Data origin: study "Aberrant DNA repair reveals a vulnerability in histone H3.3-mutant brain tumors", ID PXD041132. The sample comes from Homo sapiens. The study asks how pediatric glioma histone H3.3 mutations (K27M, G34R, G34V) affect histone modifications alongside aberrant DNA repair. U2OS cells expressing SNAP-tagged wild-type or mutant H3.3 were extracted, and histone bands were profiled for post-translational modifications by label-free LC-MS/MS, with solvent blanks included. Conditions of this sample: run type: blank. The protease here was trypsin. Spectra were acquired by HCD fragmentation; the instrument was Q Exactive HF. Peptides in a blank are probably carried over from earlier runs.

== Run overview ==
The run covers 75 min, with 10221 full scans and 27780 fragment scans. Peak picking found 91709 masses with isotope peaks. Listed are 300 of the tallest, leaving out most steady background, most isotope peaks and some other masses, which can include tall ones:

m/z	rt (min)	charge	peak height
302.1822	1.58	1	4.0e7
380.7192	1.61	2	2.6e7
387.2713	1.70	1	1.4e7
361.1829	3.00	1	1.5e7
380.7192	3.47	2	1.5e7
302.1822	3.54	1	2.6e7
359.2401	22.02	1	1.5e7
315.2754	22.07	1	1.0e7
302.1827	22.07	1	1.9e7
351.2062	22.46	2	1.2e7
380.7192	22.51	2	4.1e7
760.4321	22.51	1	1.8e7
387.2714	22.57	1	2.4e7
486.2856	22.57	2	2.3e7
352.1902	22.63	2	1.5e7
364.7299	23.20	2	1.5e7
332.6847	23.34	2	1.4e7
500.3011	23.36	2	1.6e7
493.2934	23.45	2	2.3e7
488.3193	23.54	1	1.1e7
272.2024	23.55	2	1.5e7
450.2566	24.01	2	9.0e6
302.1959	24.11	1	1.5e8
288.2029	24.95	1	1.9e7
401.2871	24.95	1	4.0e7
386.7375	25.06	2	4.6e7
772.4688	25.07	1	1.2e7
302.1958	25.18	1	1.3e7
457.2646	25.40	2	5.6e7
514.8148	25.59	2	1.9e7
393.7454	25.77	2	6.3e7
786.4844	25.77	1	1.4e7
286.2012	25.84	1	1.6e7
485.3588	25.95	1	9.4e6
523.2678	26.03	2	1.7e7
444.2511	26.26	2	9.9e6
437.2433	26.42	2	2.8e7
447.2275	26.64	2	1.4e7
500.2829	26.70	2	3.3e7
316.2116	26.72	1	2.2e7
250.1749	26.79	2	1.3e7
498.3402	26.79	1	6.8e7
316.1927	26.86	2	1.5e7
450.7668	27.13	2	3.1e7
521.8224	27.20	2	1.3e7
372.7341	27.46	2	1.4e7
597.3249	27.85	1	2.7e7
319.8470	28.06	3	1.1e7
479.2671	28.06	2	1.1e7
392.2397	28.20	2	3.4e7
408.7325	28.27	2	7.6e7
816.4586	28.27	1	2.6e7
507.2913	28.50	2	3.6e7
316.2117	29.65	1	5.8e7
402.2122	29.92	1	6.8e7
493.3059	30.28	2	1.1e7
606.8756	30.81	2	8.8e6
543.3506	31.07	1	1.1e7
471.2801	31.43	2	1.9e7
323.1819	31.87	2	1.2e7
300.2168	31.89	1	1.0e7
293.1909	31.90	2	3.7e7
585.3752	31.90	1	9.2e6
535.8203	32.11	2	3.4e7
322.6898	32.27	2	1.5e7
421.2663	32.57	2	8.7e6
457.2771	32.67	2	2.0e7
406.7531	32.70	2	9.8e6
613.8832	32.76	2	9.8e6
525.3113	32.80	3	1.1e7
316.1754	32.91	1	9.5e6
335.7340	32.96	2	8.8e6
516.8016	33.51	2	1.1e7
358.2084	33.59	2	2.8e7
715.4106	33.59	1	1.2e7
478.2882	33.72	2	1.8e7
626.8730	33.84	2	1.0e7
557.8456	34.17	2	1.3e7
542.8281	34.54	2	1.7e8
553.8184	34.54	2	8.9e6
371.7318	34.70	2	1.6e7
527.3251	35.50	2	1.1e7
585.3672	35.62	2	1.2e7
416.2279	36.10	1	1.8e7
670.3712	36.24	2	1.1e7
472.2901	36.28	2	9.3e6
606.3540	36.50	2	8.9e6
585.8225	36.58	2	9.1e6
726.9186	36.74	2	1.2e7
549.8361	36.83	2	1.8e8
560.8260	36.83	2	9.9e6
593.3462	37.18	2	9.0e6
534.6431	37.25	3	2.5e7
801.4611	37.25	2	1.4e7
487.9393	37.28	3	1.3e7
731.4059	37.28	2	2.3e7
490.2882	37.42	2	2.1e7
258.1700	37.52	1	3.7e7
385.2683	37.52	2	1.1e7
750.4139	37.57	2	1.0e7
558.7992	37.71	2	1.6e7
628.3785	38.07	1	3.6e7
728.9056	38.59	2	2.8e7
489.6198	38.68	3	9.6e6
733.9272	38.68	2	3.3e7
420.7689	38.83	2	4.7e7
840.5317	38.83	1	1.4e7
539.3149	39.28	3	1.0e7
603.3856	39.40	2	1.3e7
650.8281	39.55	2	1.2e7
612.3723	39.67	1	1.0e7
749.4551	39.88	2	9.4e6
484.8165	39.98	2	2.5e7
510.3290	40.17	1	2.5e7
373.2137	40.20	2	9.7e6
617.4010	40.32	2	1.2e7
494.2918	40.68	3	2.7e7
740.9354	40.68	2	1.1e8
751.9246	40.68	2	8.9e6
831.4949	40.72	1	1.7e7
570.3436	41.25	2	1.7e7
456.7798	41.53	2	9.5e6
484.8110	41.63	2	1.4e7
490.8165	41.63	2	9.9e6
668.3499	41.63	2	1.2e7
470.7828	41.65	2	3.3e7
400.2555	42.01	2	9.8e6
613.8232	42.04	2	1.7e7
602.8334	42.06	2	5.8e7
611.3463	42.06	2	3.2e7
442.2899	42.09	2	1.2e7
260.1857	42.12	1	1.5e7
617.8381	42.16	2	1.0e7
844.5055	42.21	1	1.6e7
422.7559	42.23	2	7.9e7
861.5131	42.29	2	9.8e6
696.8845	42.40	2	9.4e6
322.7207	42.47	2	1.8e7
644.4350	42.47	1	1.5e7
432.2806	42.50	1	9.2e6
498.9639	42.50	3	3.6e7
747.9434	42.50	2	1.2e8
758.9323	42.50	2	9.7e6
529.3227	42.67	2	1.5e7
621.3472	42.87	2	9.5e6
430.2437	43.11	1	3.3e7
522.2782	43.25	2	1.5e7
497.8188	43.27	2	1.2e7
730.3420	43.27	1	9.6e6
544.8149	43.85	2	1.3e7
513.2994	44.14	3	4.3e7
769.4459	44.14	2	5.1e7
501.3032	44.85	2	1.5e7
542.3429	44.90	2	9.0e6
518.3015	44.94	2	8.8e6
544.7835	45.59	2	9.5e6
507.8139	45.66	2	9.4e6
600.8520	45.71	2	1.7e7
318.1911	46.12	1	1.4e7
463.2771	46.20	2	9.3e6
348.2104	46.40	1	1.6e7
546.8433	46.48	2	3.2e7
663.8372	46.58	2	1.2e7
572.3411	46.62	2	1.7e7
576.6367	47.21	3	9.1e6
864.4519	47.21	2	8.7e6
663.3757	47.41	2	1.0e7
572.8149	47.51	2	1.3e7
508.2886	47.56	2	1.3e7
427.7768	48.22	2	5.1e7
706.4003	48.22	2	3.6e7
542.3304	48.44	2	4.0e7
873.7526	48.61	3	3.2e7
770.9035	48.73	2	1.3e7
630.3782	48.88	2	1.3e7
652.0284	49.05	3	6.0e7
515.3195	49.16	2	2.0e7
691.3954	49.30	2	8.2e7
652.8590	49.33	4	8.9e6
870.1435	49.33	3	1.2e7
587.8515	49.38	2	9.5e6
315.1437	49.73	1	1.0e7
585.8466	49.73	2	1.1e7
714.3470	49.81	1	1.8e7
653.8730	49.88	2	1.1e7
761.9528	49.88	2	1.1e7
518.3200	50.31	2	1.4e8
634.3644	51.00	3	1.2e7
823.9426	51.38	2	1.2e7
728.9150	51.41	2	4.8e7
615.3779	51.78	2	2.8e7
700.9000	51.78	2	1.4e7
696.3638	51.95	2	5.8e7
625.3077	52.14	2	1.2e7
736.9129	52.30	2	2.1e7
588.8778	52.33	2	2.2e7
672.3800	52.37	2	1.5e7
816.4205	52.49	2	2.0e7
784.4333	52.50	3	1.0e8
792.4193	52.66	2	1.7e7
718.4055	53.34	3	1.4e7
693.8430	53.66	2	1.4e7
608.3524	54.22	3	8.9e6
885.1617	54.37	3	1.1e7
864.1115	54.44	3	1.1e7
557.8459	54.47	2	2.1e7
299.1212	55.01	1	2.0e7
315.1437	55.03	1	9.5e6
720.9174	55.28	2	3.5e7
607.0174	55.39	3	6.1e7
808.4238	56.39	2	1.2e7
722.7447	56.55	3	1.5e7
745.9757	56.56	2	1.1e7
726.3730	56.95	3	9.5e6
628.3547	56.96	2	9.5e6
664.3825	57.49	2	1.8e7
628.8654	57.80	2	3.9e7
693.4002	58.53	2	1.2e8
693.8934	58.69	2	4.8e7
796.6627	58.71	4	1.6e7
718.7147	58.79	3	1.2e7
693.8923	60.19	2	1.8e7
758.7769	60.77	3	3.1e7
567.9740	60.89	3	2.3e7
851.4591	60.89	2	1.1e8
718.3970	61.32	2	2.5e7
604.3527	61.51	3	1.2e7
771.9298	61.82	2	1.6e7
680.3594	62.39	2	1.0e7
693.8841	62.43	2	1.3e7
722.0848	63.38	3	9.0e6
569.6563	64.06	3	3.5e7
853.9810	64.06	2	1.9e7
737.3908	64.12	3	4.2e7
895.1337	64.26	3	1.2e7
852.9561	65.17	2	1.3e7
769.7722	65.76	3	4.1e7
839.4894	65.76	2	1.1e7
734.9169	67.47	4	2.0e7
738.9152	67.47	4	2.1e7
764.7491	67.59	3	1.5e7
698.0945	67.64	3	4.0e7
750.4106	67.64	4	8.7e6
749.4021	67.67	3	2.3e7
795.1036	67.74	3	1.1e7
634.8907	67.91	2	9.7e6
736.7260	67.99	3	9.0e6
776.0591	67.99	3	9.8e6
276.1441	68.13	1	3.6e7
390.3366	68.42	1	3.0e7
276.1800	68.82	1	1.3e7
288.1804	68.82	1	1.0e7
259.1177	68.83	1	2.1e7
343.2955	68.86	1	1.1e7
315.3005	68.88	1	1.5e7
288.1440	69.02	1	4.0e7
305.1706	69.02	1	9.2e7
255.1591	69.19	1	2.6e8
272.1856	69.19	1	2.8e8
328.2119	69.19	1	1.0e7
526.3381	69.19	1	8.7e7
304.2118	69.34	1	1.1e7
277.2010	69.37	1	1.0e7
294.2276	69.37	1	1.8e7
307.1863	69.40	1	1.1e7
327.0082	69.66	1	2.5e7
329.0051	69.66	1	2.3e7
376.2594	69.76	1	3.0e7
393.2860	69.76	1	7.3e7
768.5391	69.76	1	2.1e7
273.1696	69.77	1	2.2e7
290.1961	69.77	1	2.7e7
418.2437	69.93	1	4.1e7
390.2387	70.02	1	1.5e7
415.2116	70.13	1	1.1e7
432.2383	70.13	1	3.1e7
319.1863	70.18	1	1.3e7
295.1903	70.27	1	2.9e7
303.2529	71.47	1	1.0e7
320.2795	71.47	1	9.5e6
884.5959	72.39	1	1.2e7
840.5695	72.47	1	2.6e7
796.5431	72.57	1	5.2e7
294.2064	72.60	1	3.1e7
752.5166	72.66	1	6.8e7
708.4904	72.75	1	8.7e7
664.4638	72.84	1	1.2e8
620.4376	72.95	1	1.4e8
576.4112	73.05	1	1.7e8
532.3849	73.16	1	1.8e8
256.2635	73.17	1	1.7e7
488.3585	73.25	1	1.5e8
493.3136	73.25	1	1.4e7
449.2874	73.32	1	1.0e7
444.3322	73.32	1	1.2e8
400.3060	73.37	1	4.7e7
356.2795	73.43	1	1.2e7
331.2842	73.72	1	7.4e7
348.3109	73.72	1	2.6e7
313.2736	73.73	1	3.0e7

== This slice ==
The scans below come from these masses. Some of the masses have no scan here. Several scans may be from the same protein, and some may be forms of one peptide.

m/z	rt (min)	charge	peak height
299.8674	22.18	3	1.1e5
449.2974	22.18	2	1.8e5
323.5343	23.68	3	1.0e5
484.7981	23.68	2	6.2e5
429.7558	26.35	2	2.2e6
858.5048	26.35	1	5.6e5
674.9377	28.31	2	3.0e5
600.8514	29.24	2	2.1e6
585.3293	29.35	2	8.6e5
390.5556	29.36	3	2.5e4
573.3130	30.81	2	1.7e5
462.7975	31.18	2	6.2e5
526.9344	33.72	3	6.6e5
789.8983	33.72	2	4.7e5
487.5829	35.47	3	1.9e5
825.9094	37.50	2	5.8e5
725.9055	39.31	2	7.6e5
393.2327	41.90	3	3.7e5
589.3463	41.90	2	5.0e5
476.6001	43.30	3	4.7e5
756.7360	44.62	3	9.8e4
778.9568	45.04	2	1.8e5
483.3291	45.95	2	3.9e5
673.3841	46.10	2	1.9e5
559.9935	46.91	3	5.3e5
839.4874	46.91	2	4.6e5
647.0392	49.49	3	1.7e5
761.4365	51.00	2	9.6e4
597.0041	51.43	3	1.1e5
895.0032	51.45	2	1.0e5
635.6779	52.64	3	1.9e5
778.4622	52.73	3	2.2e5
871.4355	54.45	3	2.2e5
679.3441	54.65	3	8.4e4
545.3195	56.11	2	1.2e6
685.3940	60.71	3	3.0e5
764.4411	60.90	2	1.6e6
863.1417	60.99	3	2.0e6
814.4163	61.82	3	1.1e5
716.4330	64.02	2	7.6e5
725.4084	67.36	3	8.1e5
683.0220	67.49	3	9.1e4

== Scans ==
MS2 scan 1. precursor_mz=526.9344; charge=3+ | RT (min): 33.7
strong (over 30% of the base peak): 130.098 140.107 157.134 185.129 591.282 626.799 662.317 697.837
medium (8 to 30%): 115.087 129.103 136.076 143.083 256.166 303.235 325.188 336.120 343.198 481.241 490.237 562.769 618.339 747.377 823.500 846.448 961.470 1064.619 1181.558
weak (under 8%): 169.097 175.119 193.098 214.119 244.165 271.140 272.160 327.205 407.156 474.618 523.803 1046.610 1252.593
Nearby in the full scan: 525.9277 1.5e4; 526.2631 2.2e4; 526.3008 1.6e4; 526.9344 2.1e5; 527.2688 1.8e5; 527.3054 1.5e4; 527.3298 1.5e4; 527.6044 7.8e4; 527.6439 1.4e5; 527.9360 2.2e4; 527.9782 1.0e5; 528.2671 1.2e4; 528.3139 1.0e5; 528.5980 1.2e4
Possible sequences:
- ALAAAGYDVEKNNSR (0.99)
Peak assignments: 115.087: int(AA-CO); 136.076: Y immonium; 143.083: int(AA); 157.134: a2+; 175.119: y1+; 185.129: b2+; 214.119: int(AAA); 256.166: b3+; 271.140: int(AAAG); 327.205: b4+; 336.120: int(GYD); 407.156: int(AGYD); 481.241: y8++; 490.237: y4+; 562.769: y9++; 591.282: y10++; 618.339: y5+; 626.799: y11++; 662.317: y12++; 697.837: y13++; 747.377: y6+; 846.448: y7+; 961.470: b10+; 1181.558: y10+; 1252.593: y11+

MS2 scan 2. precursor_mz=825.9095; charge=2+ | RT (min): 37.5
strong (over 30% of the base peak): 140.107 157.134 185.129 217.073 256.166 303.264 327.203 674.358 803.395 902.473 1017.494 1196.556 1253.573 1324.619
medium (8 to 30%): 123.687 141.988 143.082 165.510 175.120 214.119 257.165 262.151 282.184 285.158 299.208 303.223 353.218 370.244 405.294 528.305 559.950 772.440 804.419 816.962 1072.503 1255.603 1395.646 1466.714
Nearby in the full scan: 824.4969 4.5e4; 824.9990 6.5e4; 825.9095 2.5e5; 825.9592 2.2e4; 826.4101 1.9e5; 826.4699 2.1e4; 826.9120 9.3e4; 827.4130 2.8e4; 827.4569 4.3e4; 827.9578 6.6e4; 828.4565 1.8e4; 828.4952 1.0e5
Against scan 1, the neutral mass is about 72.02 Da heavier. Recurring here: scan 1's b2+, b3+, b4+ and y1+. Shifted by that mass: scan 1's y10+ to 1253.573, y11+ to 1324.619.
Possible sequences:
- ALAAAGYDVEK[Lactyl]NNSR (0.70)
- anything else (0.30)
Peak assignments: 143.082: int(AA); 157.134: a2+; 175.120: y1+; 185.129: b2+; 214.119: int(AAA); 256.166: b3+; 262.151: y2+; 299.208: a4+; 327.203: b4+; 1196.556: y9+; 1253.573: y10+; 1324.619: y11+; 1395.646: y12+; 1466.714: y13+

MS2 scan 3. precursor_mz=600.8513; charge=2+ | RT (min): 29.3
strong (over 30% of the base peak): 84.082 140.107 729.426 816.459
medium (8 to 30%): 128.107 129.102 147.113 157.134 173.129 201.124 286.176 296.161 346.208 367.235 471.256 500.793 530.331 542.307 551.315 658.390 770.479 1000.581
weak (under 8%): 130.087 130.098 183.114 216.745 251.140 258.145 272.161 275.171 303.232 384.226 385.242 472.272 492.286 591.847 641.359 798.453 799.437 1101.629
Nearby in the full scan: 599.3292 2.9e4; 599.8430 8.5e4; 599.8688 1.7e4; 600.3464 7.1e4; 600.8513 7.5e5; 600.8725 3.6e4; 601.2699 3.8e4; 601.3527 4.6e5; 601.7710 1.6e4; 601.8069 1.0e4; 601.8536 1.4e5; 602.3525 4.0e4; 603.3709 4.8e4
Possible sequences:
- VTK[Propionyl]SAQK[Propionyl]AQK (0.90)
Peak assignments: 84.082: K-NH3 immonium; 129.102: y1-H2O+; 130.087: y1-NH3+; 147.113: y1+; 173.129: a2+; 183.114: b2-H2O+; 201.124: b2+; 258.145: y2-NH3+; 272.161: b5++; 275.171: y2+; 286.176: int(TK[Propionyl]); 346.208: y3+; 367.235: b3-H2O+; 384.226: int(AQK[Propionyl]); 385.242: b3+; 471.256: int(K[Propionyl]SAQ); 500.793: y8++; 530.331: y4+; 542.307: y9-H2O++; 551.315: y9++; 591.847: p-H2O++; 641.359: y5-NH3+; 658.390: y5+; 729.426: y6+; 798.453: y7-H2O+; 799.437: y7-NH3+; 816.459: y7+; 1000.581: y8+; 1101.629: y9+

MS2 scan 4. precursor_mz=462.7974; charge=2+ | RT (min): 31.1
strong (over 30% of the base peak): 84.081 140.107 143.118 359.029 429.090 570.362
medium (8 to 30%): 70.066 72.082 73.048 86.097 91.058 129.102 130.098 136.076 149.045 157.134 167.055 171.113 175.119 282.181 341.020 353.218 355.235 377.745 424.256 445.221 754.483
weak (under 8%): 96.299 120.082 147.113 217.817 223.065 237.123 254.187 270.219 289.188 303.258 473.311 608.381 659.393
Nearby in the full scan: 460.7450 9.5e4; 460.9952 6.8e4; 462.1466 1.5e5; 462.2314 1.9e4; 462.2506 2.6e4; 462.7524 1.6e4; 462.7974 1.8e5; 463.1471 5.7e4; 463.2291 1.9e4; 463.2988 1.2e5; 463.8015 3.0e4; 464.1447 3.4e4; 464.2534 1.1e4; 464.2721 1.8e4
Possible sequences:
- AVK[Propionyl]PK[Propionyl]AAK (0.90)
Peak assignments: 70.066: P immonium; 72.082: V immonium; 84.081: K-NH3 immonium; 129.102: y1-H2O+; 143.118: a2+; 147.113: y1+; 171.113: b2+; 289.188: y3+; 353.218: int(PK[Propionyl]A); 355.235: b3+; 377.745: y6++; 424.256: int(PK[Propionyl]AA); 473.311: y4+; 570.362: y5+; 754.483: y6+

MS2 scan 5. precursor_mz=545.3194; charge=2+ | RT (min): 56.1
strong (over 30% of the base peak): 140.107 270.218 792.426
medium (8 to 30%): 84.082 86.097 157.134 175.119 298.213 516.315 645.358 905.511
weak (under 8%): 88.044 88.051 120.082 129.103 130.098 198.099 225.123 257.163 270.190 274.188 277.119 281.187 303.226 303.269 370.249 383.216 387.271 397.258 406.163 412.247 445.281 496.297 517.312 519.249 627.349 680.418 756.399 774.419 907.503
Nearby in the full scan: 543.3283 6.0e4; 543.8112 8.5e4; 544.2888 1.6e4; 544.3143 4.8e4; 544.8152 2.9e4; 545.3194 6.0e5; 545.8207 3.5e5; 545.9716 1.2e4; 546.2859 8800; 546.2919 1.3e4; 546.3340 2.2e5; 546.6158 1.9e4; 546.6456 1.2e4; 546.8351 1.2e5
Possible sequences:
- K[Propionyl]LFEELVR (0.85)
- anything else (0.15)
Peak assignments: 86.097: L/I immonium; 120.082: F immonium; 157.134: a1+; 175.119: y1+; 257.163: y2-NH3+; 270.218: a2+; 274.188: y2+; 277.119: int(FE); 281.187: b2-NH3+; 298.213: b2+; 370.249: y3-NH3+; 387.271: y3+; 406.163: int(FEE); 445.281: b3+; 516.315: y4+; 519.249: int(LFEE); 627.349: y5-H2O+; 645.358: y5+; 774.419: y6-H2O+; 792.426: y6+; 905.511: y7+

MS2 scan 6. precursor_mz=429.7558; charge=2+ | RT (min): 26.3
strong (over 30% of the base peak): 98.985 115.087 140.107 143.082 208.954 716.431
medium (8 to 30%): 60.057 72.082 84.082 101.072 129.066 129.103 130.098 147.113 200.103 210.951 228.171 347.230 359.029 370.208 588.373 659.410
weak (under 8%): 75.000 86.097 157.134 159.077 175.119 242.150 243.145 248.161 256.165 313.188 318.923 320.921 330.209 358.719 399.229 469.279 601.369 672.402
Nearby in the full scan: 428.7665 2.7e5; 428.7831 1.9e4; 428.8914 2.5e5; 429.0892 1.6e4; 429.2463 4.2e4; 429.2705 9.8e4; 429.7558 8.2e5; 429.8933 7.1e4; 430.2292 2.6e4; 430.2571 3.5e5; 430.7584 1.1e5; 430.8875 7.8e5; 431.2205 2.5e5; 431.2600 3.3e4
Possible sequences:
- AAGAGK[Propionyl]VTK (0.90)
Peak assignments: 72.082: V immonium; 84.082: K-NH3 immonium; 115.087: a2+; 129.103: y1-H2O+; 143.082: b2+; 147.113: y1+; 200.103: b3+; 248.161: y2+; 313.188: int(AGK[Propionyl]); 330.209: y6++; 347.230: y3+; 358.719: y7++; 370.208: int(GAGK[Propionyl]); 588.373: y5+; 659.410: y6+; 716.431: y7+

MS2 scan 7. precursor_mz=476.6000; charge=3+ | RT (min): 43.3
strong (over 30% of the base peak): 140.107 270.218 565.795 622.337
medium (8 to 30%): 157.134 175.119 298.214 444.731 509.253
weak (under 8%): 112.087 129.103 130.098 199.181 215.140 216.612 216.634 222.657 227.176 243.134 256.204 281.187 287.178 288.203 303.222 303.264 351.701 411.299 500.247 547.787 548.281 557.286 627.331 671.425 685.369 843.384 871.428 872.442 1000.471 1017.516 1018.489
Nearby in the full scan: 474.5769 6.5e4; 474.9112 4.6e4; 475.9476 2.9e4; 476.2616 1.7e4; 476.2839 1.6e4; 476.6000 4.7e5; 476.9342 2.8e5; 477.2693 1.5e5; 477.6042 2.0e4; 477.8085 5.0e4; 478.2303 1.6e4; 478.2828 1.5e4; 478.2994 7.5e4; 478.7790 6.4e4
Possible sequences:
- ALLIQGSNDVEIR (0.90)
Peak assignments: 112.087: R-NH3 immonium; 157.134: a2+; 175.119: y1+; 199.181: int(LL-CO); 215.140: int(EI-CO); 227.176: int(LL); 243.134: int(EI); 270.218: a3+; 288.203: y2+; 298.214: b3+; 411.299: b4+; 500.247: y9-H2O++; 509.253: y9++; 557.286: y10-NH3++; 565.795: y10++; 622.337: y11++; 871.428: y8-H2O+; 1000.471: y9-NH3+

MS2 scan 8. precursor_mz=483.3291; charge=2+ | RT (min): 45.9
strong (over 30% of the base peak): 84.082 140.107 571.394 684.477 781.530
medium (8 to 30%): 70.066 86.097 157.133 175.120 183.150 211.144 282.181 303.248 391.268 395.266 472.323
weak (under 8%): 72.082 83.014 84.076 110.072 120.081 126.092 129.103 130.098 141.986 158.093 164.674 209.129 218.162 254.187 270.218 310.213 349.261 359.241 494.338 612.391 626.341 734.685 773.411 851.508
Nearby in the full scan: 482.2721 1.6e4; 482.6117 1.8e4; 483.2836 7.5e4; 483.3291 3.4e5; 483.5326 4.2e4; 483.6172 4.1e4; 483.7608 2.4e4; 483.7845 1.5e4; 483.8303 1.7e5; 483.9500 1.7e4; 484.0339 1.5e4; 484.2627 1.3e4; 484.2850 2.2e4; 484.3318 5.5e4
Possible sequences:
- K[Propionyl]PIVLK[Propionyl]R (0.85)
- [Propionyl]-KPIVLK[Propionyl]R (0.05)
Peak assignments under the best match: 70.066: P immonium; 72.082: V immonium; 86.097: L/I immonium; 157.133: a1+; 158.093: y1-NH3+; 175.120: y1+; 183.150: int(PI-CO); 211.144: int(PI); 254.187: a2+; 282.181: b2+; 310.213: int(PIV); 359.241: y2+; 391.268: y6++; 395.266: b3+; 472.323: y3+; 494.338: b4+; 571.394: y4+; 684.477: y5+; 781.530: y6+

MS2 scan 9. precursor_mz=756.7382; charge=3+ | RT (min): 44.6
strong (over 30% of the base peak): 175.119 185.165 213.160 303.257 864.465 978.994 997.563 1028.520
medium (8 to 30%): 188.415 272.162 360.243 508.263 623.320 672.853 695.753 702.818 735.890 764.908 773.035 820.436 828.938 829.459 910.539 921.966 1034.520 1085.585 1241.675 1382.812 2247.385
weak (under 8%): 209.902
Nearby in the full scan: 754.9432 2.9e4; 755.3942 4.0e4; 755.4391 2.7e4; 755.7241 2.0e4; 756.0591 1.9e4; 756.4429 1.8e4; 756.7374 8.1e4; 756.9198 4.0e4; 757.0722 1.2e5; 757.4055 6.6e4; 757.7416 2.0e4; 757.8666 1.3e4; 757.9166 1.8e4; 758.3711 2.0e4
Possible sequences:
- VLVNDAQK[Propionyl]VTEGQQERLER (0.90)
Peak assignments: 175.119: y1+; 185.165: a2+; 213.160: b2+; 508.263: y8++; 623.320: y10++; 672.853: y11++; 764.908: y12++; 820.436: y13-NH3++; 828.938: y13++; 864.465: y14++; 921.966: y15++; 978.994: y16++; 1028.520: y17++

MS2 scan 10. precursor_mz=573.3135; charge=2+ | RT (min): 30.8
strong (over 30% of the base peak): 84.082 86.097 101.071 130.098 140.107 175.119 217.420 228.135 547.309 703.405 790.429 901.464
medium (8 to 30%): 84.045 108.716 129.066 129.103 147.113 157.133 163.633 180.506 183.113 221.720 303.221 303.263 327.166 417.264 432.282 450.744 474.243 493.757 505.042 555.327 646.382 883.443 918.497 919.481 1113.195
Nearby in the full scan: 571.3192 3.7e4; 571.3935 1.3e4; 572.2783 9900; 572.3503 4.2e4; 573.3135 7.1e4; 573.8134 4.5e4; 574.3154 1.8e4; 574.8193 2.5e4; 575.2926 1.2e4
Possible sequences:
- GAVQSGVDK[Propionyl]TK (0.90)
Peak assignments: 84.045: Q-NH3 immonium; 84.082: K-NH3 immonium; 101.071: a2+; 129.066: b2+; 129.103: y1-H2O+; 147.113: y1+; 228.135: b3+; 432.282: y3+; 450.744: y8-H2O++; 547.309: y4+; 646.382: y5+; 703.405: y6+; 790.429: y7+; 901.464: y8-NH3+; 918.497: y8+

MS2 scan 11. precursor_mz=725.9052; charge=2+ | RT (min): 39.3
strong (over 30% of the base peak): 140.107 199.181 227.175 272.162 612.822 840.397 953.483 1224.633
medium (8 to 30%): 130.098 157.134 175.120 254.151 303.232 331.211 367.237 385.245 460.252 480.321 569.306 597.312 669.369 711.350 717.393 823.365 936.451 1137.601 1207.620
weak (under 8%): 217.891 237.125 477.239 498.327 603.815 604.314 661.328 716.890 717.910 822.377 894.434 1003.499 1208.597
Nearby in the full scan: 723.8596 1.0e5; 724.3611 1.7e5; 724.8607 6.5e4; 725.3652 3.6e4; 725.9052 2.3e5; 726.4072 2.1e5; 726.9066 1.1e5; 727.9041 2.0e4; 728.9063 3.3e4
Possible sequences:
- IISK[Propionyl]IENHEGVR (0.90)
Peak assignments: 175.120: y1+; 199.181: a2+; 227.175: b2+; 254.151: int(SK[Propionyl]-H2O); 272.162: int(SK[Propionyl]); 331.211: y3+; 367.237: int(ISK[Propionyl]-H2O); 385.245: int(ISK[Propionyl]); 460.252: y4+; 477.239: y8++; 480.321: b4-H2O+; 498.327: b4+; 569.306: y9++; 597.312: y5+; 603.815: y10-H2O++; 604.314: y10-NH3++; 612.822: y10++; 669.369: y11++; 711.350: y6+; 717.393: p-NH3++; 822.377: y7-H2O+; 823.365: y7-NH3+; 840.397: y7+; 936.451: y8-NH3+; 953.483: y8+; 1137.601: y9+; 1207.620: y10-NH3+; 1224.633: y10+

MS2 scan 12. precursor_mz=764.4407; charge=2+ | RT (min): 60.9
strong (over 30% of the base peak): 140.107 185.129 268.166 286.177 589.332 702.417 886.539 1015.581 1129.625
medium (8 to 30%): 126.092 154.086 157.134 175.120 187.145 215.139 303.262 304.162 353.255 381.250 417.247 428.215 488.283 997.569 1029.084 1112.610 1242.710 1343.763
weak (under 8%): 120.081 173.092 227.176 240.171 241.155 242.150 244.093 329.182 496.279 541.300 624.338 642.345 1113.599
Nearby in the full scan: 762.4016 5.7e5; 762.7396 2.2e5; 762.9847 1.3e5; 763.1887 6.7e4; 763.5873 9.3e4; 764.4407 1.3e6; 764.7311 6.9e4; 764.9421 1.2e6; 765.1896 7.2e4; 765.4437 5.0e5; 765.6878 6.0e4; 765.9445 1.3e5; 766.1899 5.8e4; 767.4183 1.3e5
Possible sequences:
- LATLNEK[Propionyl]LTALER (0.90)
Peak assignments: 157.134: a2+; 173.092: int(AT); 175.120: y1+; 185.129: b2+; 187.145: int(TL-CO); 215.139: int(TL); 244.093: int(NE); 268.166: b3-H2O+; 286.177: b3+; 304.162: y2+; 329.182: int(TLN); 381.250: b4-H2O+; 417.247: y3+; 428.215: int(NEK[Propionyl]); 488.283: y4+; 496.279: b5-NH3+; 541.300: int(LNEK[Propionyl]); 589.332: y5+; 624.338: b6-H2O+; 642.345: b6+; 702.417: y6+; 886.539: y7+; 997.569: y8-H2O+; 1015.581: y8+; 1129.625: y9+; 1242.710: y10+; 1343.763: y11+

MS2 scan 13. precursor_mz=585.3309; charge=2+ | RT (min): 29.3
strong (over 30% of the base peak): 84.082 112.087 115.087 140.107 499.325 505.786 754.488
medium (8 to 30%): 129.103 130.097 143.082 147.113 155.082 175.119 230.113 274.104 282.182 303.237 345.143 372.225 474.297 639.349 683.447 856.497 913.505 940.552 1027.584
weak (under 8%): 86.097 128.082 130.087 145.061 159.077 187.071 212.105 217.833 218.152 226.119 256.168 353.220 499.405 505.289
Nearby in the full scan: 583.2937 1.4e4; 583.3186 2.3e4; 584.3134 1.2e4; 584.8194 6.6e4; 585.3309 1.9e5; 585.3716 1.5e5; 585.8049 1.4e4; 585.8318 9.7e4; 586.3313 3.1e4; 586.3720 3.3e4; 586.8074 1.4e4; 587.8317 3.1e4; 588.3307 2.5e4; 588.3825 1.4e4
Possible sequences:
- AASGEAK[Propionyl]PK[Propionyl]AK (0.90)
Peak assignments: 84.082: K-NH3 immonium; 115.087: a2+; 129.103: y1-H2O+; 130.087: y1-NH3+; 143.082: b2+; 145.061: int(SG); 147.113: y1+; 159.077: int(AS); 187.071: int(GE); 212.105: b3-H2O+; 218.152: y2+; 230.113: b3+; 256.168: int(AK[Propionyl]); 274.104: int(SGE); 282.182: int(K[Propionyl]P); 345.143: int(ASGE); 353.220: int(AK[Propionyl]P); 499.325: y4+; 505.289: y9-H2O++; 505.786: y9-NH3++; 683.447: y5+; 754.488: y6+; 940.552: y8+; 1027.584: y9+

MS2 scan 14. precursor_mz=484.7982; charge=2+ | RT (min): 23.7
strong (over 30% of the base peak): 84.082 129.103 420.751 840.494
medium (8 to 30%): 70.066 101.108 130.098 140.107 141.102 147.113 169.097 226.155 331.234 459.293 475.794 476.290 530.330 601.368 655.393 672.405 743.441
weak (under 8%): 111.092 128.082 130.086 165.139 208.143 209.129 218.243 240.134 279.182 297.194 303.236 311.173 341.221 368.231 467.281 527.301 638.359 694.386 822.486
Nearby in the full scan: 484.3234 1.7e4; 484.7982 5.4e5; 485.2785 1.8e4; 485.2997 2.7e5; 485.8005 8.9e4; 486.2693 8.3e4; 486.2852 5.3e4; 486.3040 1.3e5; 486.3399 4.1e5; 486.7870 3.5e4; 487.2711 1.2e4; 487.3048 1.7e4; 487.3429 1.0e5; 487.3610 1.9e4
Possible sequences:
- KPAAAAGAK[Propionyl]K (0.90)
Peak assignments: 70.066: P immonium; 84.082: K-NH3 immonium; 101.108: a1+; 129.103: y1-H2O+; 130.086: y1-NH3+; 141.102: int(PA-CO); 147.113: y1+; 169.097: int(PA); 208.143: b2-H2O+; 209.129: b2-NH3+; 226.155: b2+; 240.134: int(PAA); 279.182: b3-H2O+; 297.194: b3+; 311.173: b8-NH3++; 331.234: y2+; 368.231: b4+; 420.751: y9++; 459.293: y4+; 475.794: p-H2O++; 476.290: p-NH3++; 530.330: y5+; 601.368: y6+; 638.359: b8+; 672.405: y7+; 743.441: y8+; 822.486: b9+; 840.494: y9+

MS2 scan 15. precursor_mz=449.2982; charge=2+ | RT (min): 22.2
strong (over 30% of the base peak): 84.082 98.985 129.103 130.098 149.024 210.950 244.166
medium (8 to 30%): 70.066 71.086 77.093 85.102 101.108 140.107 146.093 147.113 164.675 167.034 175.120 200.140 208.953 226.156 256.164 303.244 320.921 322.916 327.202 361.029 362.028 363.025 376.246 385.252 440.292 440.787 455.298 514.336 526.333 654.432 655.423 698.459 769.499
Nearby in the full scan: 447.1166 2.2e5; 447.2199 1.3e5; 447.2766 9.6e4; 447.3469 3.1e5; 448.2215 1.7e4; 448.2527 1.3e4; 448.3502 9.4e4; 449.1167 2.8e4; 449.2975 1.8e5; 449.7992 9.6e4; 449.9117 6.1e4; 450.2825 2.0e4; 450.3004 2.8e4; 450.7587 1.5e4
Possible sequences:
- KAK[Propionyl]AAKPK (0.90)
Peak assignments: 70.066: P immonium; 84.082: K-NH3 immonium; 101.108: a1+; 129.103: y1-H2O+; 147.113: y1+; 200.140: b2+; 226.156: y2-H2O+; 244.166: y2+; 327.202: int(AK[Propionyl]A); 376.246: b7++; 385.252: y7++; 440.292: p-H2O++; 440.787: p-NH3++; 455.298: b4+; 514.336: y5+; 526.333: b5+; 654.432: b6+; 698.459: y6+; 769.499: y7+

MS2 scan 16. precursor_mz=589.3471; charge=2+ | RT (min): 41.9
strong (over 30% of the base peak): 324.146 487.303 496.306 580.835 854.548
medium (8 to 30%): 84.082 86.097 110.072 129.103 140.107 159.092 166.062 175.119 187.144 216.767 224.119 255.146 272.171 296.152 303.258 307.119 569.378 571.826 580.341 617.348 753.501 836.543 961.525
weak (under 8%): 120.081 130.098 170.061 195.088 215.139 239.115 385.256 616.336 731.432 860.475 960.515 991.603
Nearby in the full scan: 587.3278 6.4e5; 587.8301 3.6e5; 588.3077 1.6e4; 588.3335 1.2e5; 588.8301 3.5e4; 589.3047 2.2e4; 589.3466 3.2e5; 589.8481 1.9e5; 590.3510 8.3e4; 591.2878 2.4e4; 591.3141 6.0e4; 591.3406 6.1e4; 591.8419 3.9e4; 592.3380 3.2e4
Possible sequences:
- WHTK[Propionyl]K[Propionyl]LPR (0.90)
Peak assignments: 86.097: L/I immonium; 110.072: H immonium; 159.092: W immonium; 175.119: y1+; 239.115: int(HT); 255.146: y2-NH3+; 272.171: y2+; 296.152: a2+; 324.146: b2+; 385.256: y3+; 487.303: y7-H2O++; 496.306: y7++; 569.378: y4+; 580.341: p-H2O++; 580.835: p-NH3++; 753.501: y5+; 836.543: y6-H2O+; 854.548: y6+; 991.603: y7+

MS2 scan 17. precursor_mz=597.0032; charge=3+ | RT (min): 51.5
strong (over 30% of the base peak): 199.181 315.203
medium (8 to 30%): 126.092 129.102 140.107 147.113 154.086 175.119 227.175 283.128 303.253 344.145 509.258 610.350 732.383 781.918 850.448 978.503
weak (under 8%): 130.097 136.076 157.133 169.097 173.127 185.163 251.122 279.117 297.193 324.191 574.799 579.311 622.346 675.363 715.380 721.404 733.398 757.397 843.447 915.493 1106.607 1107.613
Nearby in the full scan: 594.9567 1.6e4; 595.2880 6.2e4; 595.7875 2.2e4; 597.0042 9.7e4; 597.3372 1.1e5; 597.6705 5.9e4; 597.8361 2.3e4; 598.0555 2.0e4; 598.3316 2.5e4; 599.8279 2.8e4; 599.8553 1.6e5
Possible sequences:
- IIVDELKQEVISTSSK (0.99)
Peak assignments: 129.102: y1-H2O+; 147.113: y1+; 199.181: a2+; 227.175: b2+; 344.145: int(VDE); 509.258: y5+; 610.350: y11++; 622.346: y6+; 721.404: y7+; 732.383: y13++; 781.918: y14++; 850.448: y8+; 978.503: y9+; 1106.607: y10+; 1107.613: y10+ M+1

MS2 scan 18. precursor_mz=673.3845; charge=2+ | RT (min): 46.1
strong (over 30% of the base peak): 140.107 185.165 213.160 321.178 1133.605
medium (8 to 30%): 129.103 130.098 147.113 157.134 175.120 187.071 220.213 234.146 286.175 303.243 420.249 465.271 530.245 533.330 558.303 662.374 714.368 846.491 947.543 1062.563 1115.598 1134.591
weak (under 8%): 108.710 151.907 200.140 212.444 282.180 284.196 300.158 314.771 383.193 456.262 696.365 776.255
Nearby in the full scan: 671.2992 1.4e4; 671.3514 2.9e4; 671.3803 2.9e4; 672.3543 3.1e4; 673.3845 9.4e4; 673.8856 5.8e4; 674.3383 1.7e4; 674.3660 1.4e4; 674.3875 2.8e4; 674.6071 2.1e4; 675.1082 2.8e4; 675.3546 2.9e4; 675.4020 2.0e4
Possible sequences:
- VLADTK[Propionyl]ELVSSK (0.90)
Peak assignments: 129.103: y1-H2O+; 147.113: y1+; 185.165: a2+; 187.071: int(AD); 213.160: b2+; 234.146: y2+; 284.196: b3+; 286.175: int(TK[Propionyl]); 300.158: int(LAD); 321.178: y3+; 420.249: y4+; 465.271: y8-H2O++; 530.245: int(DTK[Propionyl]E); 533.330: y5+; 558.303: y10-H2O++; 662.374: y6+; 846.491: y7+; 947.543: y8+; 1062.563: y9+; 1115.598: y10-H2O+; 1133.605: y10+

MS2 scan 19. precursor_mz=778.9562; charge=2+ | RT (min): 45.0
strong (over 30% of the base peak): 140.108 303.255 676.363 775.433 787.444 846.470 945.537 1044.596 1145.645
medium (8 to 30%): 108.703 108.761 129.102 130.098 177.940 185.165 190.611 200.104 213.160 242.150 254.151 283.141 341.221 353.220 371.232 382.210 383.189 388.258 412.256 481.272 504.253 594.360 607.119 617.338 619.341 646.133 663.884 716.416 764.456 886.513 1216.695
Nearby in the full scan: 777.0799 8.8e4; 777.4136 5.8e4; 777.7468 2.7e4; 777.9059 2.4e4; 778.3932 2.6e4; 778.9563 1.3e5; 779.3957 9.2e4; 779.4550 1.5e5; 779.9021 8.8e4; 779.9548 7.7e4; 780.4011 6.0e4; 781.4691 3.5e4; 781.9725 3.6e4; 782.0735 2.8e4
Possible sequences:
- VLQATVVAVGSGSK[Propionyl]GK (0.85)
- anything else (0.15)
Peak assignments: 129.102: y1-H2O+; 185.165: a2+; 200.104: int(QA); 213.160: b2+; 242.150: int(LQ); 341.221: b3+; 371.232: y3-NH3+; 388.258: y3+; 412.256: b4+; 594.360: b6-H2O+; 619.341: y6+; 676.363: y7+; 775.433: y8+; 846.470: y9+; 945.537: y10+; 1044.596: y11+; 1145.645: y12+; 1216.695: y13+

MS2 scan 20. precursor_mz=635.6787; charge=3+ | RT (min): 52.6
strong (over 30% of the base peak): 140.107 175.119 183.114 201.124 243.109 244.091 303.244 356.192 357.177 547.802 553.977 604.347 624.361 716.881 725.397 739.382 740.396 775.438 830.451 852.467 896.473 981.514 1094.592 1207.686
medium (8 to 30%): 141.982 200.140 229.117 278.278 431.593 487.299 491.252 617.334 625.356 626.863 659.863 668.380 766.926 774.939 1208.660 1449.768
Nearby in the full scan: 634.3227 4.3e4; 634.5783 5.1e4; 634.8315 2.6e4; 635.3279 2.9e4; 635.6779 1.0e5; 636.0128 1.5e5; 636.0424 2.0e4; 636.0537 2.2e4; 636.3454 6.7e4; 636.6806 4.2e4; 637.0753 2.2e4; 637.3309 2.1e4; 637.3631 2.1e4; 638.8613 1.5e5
Possible sequences:
- IDQVNQLLELDHQK[Propionyl]R (0.85)
- anything else (0.15)
Peak assignments: 175.119: y1+; 201.124: a2+; 229.117: b2+; 243.109: int(NQ); 244.091: int(DQ); 356.192: int(NQL); 357.177: b3+; 487.299: y3+; 491.252: y7++; 547.802: y8++; 604.347: y9++; 624.361: y4+; 659.863: y10-NH3++; 668.380: y10++; 716.881: y11-NH3++; 725.397: y11++; 739.382: y5+; 774.939: y12++; 775.438: y12++ M+1; 830.451: y13-NH3++; 852.467: y6+; 896.473: y14++; 981.514: y7+; 1094.592: y8+; 1207.686: y9+; 1449.768: y11+

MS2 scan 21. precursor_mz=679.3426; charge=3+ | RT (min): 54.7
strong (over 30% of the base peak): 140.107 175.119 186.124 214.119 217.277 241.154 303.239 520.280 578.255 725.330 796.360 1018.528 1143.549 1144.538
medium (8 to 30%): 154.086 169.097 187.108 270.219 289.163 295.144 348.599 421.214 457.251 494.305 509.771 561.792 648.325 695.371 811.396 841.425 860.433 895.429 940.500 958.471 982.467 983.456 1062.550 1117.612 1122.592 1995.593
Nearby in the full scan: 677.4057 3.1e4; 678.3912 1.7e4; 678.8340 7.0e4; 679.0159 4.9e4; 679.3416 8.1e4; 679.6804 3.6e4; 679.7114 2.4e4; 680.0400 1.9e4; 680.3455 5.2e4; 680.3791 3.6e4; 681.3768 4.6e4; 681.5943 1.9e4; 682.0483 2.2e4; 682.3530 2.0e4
Possible sequences:
- FVGHTK[Propionyl]DVLSVAFSSDNR selected as M+1 (0.90)
Peak assignments: 175.119: y1+; 289.163: y2+; 421.214: b7++; 578.255: y5+; 725.330: y6+; 796.360: y7+; 841.425: b7+; 895.429: y8+; 940.500: b8+; 982.467: y9+; 1122.592: b10-H2O+

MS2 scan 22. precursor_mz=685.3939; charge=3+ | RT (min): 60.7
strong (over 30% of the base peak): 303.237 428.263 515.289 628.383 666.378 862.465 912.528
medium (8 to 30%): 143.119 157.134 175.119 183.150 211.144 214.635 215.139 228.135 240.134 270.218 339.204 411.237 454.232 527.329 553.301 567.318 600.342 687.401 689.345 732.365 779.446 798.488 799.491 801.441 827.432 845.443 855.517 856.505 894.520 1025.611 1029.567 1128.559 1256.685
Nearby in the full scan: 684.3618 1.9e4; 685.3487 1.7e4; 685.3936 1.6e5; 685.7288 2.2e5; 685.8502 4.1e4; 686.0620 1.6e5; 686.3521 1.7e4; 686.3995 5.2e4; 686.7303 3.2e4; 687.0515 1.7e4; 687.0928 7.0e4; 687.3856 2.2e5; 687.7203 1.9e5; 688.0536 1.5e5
Possible sequences:
- LPLQDVYK[Lactyl]IGGIGTVPVGR (0.75)
- anything else (0.25)
Peak assignments: 175.119: y1+; 183.150: a2+; 211.144: b2+; 214.635: y4++; 228.135: int(IGG); 339.204: int(PLQ); 411.237: y4-NH3+; 428.263: y4+; 454.232: int(PLQD); 515.289: b8++; 527.329: y5+; 553.301: int(PLQDV); 567.318: b5+; 600.342: b10++; 628.383: y6+; 666.378: b6+; 798.488: y8+; 855.517: y9+; 894.520: y10-H2O+; 912.528: y10+; 1025.611: y11+; 1029.567: b8+; 1256.685: b11+

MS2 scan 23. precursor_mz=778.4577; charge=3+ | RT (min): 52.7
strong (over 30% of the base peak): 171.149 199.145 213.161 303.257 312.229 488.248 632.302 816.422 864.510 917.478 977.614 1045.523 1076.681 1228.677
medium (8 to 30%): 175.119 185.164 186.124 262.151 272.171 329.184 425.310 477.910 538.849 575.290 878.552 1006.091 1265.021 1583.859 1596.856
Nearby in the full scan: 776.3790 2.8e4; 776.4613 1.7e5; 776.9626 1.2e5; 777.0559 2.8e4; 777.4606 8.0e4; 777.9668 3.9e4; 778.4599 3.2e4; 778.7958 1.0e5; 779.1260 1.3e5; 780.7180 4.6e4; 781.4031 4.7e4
Possible sequences:
- VVIIGAGKPAAVVLQTK[Propionyl]GSPESR (0.90)
Peak assignments: 171.149: a2+; 175.119: y1+; 185.164: int(VI-CO); 186.124: int(GK); 199.145: b2+; 213.161: int(VI); 262.151: y2+; 312.229: b3+; 329.184: int(K[Propionyl]GS); 425.310: b4+; 488.248: y4+; 538.849: b12++; 632.302: y6+; 816.422: y7+; 917.478: y8+; 977.614: b11+; 1045.523: y9+; 1076.681: b12+

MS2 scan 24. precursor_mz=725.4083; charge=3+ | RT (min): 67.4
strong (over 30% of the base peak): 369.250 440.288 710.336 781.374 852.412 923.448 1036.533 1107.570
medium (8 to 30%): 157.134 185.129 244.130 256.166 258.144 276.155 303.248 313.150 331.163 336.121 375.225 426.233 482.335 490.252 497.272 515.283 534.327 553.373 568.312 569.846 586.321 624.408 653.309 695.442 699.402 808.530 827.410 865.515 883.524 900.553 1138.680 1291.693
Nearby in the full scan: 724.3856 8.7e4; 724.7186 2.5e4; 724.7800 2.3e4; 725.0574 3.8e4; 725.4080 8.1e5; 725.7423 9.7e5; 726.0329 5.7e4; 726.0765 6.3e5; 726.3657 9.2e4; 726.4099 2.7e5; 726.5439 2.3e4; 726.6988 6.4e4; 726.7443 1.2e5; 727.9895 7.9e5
Possible sequences:
- SGVSLAALK[Propionyl]K[Propionyl]ALAAAGYDVEK (0.90)
Peak assignments: 157.134: int(LA-CO); 185.129: int(LA); 244.130: b3+; 256.166: int(K[Propionyl]A); 258.144: y2-H2O+; 276.155: y2+; 313.150: b4-H2O+; 331.163: b4+; 336.121: int(GYD); 369.250: int(K[Propionyl]K[Propionyl]); 375.225: y3+; 426.233: b5-H2O+; 440.288: int(K[Propionyl]K[Propionyl]A); 482.335: int(LK[Propionyl]K[Propionyl]); 490.252: y4+; 497.272: b6-H2O+; 515.283: b6+; 534.327: b10++; 553.373: int(ALK[Propionyl]K[Propionyl]); 568.312: b7-H2O+; 569.846: b11++; 586.321: b7+; 653.309: y5+; 699.402: b8+; 710.336: y6+; 781.374: y7+; 852.412: y8+; 865.515: b9-H2O+; 883.524: b9+; 923.448: y9+; 1036.533: y10+; 1107.570: y11+; 1138.680: b11+; 1291.693: y12+

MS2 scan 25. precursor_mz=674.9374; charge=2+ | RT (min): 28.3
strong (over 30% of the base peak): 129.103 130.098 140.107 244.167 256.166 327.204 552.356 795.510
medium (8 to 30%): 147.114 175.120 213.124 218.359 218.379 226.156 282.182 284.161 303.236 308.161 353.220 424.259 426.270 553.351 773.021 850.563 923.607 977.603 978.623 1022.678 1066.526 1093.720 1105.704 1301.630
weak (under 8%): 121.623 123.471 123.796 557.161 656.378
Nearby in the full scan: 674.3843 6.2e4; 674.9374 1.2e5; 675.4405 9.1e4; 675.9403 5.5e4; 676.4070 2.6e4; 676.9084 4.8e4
Possible sequences:
- AK[Propionyl]AVKPK[Propionyl]AAKPK (0.55)
- AK[Propionyl]AVKPKAAK[Propionyl]PK (0.30)
Peak assignments under the best match: 129.103: y1-H2O+; 147.114: y1+; 226.156: y2-H2O+; 244.167: y2+; 256.166: b2+; 282.182: int(PK[Propionyl]); 327.204: b3+; 353.220: int(PK[Propionyl]A); 424.259: int(PK[Propionyl]AA); 426.270: b4+; 552.356: int(PK[Propionyl]AAK); 553.351: b10++; 795.510: y7+; 923.607: y8+; 977.603: b9+; 1022.678: y9+; 1093.720: y10+; 1105.704: b10+

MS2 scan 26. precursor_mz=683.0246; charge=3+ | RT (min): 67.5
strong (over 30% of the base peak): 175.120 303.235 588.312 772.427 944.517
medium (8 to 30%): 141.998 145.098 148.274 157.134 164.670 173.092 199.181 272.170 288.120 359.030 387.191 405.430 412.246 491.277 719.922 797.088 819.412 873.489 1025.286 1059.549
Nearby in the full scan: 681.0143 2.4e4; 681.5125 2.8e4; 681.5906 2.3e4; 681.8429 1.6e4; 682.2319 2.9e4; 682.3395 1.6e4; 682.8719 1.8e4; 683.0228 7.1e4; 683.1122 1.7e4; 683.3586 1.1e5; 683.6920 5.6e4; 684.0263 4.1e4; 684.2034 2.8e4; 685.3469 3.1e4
Possible sequences:
- TADVIIMMLDATK[Propionyl]GEVQR (0.90)
Peak assignments: 145.098: a2+; 173.092: b2+; 175.120: y1+; 288.120: b3+; 387.191: b4+; 588.312: y5+; 772.427: y6+; 873.489: y7+; 944.517: y8+; 1059.549: y9+

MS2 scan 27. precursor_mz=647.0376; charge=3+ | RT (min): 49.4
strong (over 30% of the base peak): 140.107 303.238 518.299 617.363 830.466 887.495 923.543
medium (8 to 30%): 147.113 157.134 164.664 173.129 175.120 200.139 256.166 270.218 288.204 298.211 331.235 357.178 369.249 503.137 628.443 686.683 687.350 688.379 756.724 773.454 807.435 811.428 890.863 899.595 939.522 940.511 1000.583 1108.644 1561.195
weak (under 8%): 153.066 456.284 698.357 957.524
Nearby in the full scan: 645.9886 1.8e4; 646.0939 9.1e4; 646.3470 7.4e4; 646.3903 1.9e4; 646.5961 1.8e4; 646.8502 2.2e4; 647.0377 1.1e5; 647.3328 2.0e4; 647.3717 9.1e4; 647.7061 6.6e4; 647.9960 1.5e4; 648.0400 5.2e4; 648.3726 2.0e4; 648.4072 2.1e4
Possible sequences:
- IK[Propionyl]VN[Deamidated]GKAGNLGGGVVTIER (0.75)
- IK[Propionyl]VNGKAGN[Deamidated]LGGGVVTIER (0.15)
Peak assignments under the best match: 175.120: y1+; 200.139: int(KA); 256.166: int(GVV); 270.218: a2+; 298.211: b2+; 518.299: y4+; 617.363: y5+; 773.454: y7+; 830.466: y8+; 887.495: y9+; 939.522: b9+; 1000.583: y10+

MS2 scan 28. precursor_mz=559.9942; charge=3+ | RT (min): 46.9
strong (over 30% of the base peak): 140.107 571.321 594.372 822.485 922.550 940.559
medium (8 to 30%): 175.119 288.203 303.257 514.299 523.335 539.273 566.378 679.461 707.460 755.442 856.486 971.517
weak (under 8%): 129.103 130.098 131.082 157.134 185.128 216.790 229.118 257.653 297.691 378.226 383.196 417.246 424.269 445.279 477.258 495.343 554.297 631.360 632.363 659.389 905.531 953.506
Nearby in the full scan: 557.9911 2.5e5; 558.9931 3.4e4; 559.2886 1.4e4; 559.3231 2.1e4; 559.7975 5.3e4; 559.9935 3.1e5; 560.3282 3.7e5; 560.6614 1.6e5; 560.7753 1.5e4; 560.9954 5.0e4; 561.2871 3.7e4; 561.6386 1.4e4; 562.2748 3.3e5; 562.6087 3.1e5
Possible sequences:
- RPVAVALDTK[Propionyl]GPEIR (0.90)
Peak assignments: 157.134: int(AL-CO); 175.119: y1+; 185.128: int(AL); 229.118: int(LD); 257.653: y4++; 288.203: y2+; 297.691: b6++; 378.226: y6++; 417.246: y3+; 424.269: b4+; 477.258: y8-H2O++; 495.343: a5+; 514.299: y4+; 523.335: b5+; 554.297: y5-NH3+; 566.378: a6+; 571.321: y5+; 594.372: b6+; 679.461: a7+; 707.460: b7+; 755.442: y6+; 822.485: b8+; 856.486: y7+; 953.506: y8-H2O+; 971.517: y8+

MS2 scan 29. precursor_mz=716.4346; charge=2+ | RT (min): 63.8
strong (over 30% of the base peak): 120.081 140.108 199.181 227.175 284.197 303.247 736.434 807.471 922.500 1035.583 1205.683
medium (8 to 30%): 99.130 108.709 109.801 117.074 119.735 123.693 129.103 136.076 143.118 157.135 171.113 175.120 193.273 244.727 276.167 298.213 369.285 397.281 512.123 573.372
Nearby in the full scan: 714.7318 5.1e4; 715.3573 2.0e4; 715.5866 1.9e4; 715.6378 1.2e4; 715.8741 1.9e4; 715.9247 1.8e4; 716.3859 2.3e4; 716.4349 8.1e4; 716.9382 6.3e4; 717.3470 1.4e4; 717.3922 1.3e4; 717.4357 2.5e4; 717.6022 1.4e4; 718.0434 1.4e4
Possible sequences:
- ILGLLDAYLK[Propionyl]TR (0.90)
Peak assignments: 136.076: Y immonium; 143.118: int(LG-CO); 171.113: int(LG); 175.120: y1+; 199.181: a2+; 227.175: b2+; 276.167: y2+; 284.197: b3+; 298.213: int(LK[Propionyl]); 369.285: a4+; 397.281: b4+; 573.372: y4+; 736.434: y5+; 807.471: y6+; 922.500: y7+; 1035.583: y8+; 1205.683: y10+

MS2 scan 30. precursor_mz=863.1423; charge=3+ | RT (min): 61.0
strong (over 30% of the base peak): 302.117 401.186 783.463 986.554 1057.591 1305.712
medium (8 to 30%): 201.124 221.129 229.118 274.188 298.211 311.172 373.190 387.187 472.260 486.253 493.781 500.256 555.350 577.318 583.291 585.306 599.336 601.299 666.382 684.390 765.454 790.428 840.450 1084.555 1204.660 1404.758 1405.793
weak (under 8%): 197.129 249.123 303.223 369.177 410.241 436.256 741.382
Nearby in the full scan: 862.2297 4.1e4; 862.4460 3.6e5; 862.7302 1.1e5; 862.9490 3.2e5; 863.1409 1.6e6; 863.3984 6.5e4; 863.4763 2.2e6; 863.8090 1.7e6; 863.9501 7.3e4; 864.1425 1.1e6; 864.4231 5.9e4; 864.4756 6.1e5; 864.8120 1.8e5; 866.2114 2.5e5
Possible sequences:
- VETGVLK[Propionyl]PGM[Oxidation]VVTFAPVNVTTEVK (0.85)
- anything else (0.15)
Peak assignments: 197.129: int(PV); 201.124: a2+; 221.129: int(TF-CO); 229.118: b2+; 249.123: int(TF); 298.211: int(LK[Propionyl]); 302.117: int(PGM[Oxidation]); 311.172: int(PVN); 369.177: b4-H2O+; 387.187: b4+; 401.186: int(PGM[Oxidation]V); 410.241: int(PVNV); 436.256: y8-H2O++; 486.253: b5+; 493.781: y9++; 500.256: int(PGM[Oxidation]VV); 577.318: y5+; 599.336: b6+; 601.299: int(PGM[Oxidation]VVT); 765.454: b7-H2O+; 783.463: b7+; 790.428: y7+; 986.554: y9+; 1057.591: y10+; 1084.555: b10+; 1204.660: y11+; 1305.712: y12+; 1404.758: y13+

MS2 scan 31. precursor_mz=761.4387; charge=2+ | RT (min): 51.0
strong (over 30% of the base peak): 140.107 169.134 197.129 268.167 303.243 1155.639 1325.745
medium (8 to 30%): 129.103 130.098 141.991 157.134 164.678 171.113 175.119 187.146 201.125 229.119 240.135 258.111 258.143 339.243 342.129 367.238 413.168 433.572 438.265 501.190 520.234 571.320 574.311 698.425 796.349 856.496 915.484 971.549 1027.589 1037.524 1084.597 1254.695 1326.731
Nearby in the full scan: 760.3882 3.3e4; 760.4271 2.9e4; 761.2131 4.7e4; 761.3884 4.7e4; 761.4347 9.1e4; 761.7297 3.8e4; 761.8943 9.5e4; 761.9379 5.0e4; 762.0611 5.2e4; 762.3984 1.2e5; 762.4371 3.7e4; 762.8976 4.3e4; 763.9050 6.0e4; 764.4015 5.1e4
Compared with scan 28, this peptide measures about 156.10 Da lighter. The peaks in common include scan 28's y1+, y5+ and y7+. Shifted by that mass: that scan's b4+ to 268.167 (b3+ here), b5+ to 367.238 (b4+ here), b6+ to 438.265 (b5+ here).
Possible sequences:
- PVAVALDTK[Propionyl]GPEIR (0.90)
Peak assignments: 169.134: a2+; 171.113: int(VA); 175.119: y1+; 197.129: b2+; 201.125: int(LD-CO); 229.119: int(LD); 268.167: b3+; 367.238: b4+; 438.265: b5+; 571.320: y5+; 856.496: y7+; 1084.597: y9+; 1155.639: y10+; 1254.695: y11+; 1325.745: y12+

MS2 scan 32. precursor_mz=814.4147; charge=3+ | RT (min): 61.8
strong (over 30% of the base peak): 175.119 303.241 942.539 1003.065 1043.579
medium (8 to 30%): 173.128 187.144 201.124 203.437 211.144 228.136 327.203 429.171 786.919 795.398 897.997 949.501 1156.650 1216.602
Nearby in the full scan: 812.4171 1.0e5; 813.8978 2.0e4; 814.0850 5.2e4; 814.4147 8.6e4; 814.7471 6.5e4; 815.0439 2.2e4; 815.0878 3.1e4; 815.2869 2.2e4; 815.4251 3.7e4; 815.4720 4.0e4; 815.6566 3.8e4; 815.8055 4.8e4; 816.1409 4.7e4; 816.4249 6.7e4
Possible sequences:
- TVDFTQDSN[Deamidated]YLLTGGQDK[Propionyl]LLR (0.20)
- TVDFTQDSNYLLTGGQDK[Propionyl]LLR selected as M+1 (0.15)
- TVDFTQ[Deamidated]DSNYLLTGGQDK[Propionyl]LLR (0.05)
- anything else (0.60)
Peak assignments under the best match: 173.128: a2+; 175.119: y1+; 201.124: b2+; 942.539: y8+; 1043.579: y9+

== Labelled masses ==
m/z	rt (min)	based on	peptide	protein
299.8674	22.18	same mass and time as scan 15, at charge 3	KAK[Propionyl]AAKPK	H1-4
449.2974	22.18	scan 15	KAK[Propionyl]AAKPK	H1-4
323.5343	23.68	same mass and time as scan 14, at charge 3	KPAAAAGAK[Propionyl]K	H1-4
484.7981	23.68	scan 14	KPAAAAGAK[Propionyl]K	H1-4
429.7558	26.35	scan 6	AAGAGK[Propionyl]VTK	EEF1A1 (or a close relative)
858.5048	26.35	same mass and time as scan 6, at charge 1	AAGAGK[Propionyl]VTK	EEF1A1 (or a close relative)
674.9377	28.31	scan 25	AK[Propionyl]AVKPK[Propionyl]AAKPK (site uncertain)	H1-4 (or a close relative)
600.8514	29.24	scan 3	VTK[Propionyl]SAQK[Propionyl]AQK	EEF1A1 (or a close relative)
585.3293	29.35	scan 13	AASGEAK[Propionyl]PK[Propionyl]AK	H1-4 (or a close relative)
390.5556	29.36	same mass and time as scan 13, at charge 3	AASGEAK[Propionyl]PK[Propionyl]AK	H1-4 (or a close relative)
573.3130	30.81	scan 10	GAVQSGVDK[Propionyl]TK	PLIN3
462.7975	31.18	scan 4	AVK[Propionyl]PK[Propionyl]AAK	H1-4 (or a close relative)
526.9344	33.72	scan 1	ALAAAGYDVEKNNSR	H1-4 (or a close relative)
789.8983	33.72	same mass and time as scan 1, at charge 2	ALAAAGYDVEKNNSR	H1-4 (or a close relative)
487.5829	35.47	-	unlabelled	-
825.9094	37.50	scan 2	ALAAAGYDVEK[Lactyl]NNSR (uncertain)	H1-4 (or a close relative), if the peptide is right
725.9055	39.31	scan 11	IISK[Propionyl]IENHEGVR	PKM
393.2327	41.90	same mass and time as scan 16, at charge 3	WHTK[Propionyl]K[Propionyl]LPR	RPL3 (or a close relative)
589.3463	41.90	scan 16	WHTK[Propionyl]K[Propionyl]LPR	RPL3 (or a close relative)
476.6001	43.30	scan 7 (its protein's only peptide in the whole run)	ALLIQGSNDVEIR	COL2A1 (rests on one peptide)
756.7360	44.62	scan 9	VLVNDAQK[Propionyl]VTEGQQERLER	TRIM28
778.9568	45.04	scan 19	VLQATVVAVGSGSK[Propionyl]GK	HSPE1
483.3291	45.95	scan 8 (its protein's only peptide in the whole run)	K[Propionyl]PIVLK[Propionyl]R (site uncertain)	CDCA5 (rests on one peptide)
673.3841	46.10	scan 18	VLADTK[Propionyl]ELVSSK	PLIN3
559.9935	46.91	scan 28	RPVAVALDTK[Propionyl]GPEIR	PKM
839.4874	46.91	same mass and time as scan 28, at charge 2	RPVAVALDTK[Propionyl]GPEIR	PKM
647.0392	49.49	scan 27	IK[Propionyl]VN[Deamidated]GKAGNLGGGVVTIER (uncertain)	RPL22
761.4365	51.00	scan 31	PVAVALDTK[Propionyl]GPEIR	PKM
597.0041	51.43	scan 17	IIVDELKQEVISTSSK	RACK1
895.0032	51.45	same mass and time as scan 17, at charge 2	IIVDELKQEVISTSSK	RACK1
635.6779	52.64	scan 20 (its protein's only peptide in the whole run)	IDQVNQLLELDHQK[Propionyl]R	COPS2 (rests on one peptide)
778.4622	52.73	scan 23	VVIIGAGKPAAVVLQTK[Propionyl]GSPESR	GANAB
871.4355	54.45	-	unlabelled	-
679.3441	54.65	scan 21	FVGHTK[Propionyl]DVLSVAFSSDNR selected as M+1	RACK1
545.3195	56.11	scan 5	K[Propionyl]LFEELVR	a variant or close relative of PKM
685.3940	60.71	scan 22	LPLQDVYK[Lactyl]IGGIGTVPVGR (uncertain)	EEF1A1 (or a close relative), if the peptide is right
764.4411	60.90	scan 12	LATLNEK[Propionyl]LTALER	BRK1
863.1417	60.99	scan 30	VETGVLK[Propionyl]PGM[Oxidation]VVTFAPVNVTTEVK	EEF1A1 (or a close relative)
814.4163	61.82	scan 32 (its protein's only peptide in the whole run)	TVDFTQDSN[Deamidated]YLLTGGQDK[Propionyl]LLR (only a guess)	STRAP, if the peptide is right (rests on one peptide)
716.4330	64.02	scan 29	ILGLLDAYLK[Propionyl]TR	EEF1G
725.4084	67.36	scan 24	SGVSLAALK[Propionyl]K[Propionyl]ALAAAGYDVEK	H1-4 (or a close relative)
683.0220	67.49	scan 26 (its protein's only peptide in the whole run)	TADVIIMMLDATK[Propionyl]GEVQR	DRG2 (rests on one peptide)

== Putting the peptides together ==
- Scans 1, 4, 13, 14, 15, 24 and 25: 7 peptides of Histone H1.4 (H1-4, P10412). These scans cover residues 55-79, 111-121, 160-169, 175-182 and 191-202 of its 219 residues. 5 of the peptides could also come from a close relative. Scan 2 may belong here too.
- Scans 3, 6 and 30: 3 peptides of Elongation factor 1-alpha 1 (EEF1A1, P68104). These scans cover residues 267-290 and 445-460 of its 462 residues. Each could also come from a close relative. Scan 22 may belong here too.
- Scans 5, 11, 28 and 31: 4 peptides of Pyruvate kinase PKM (PKM, P14618) or of its close relatives.
- Scans 10 and 18: 2 peptides of Perilipin-3 (PLIN3, O60664). These scans cover residues 117-128 and 156-166 of its 434 residues.
- Scans 17 and 21: 2 peptides of Small ribosomal subunit protein RACK1 (RACK1, P63244). These scans cover residues 101-118 and 265-280 of its 317 residues.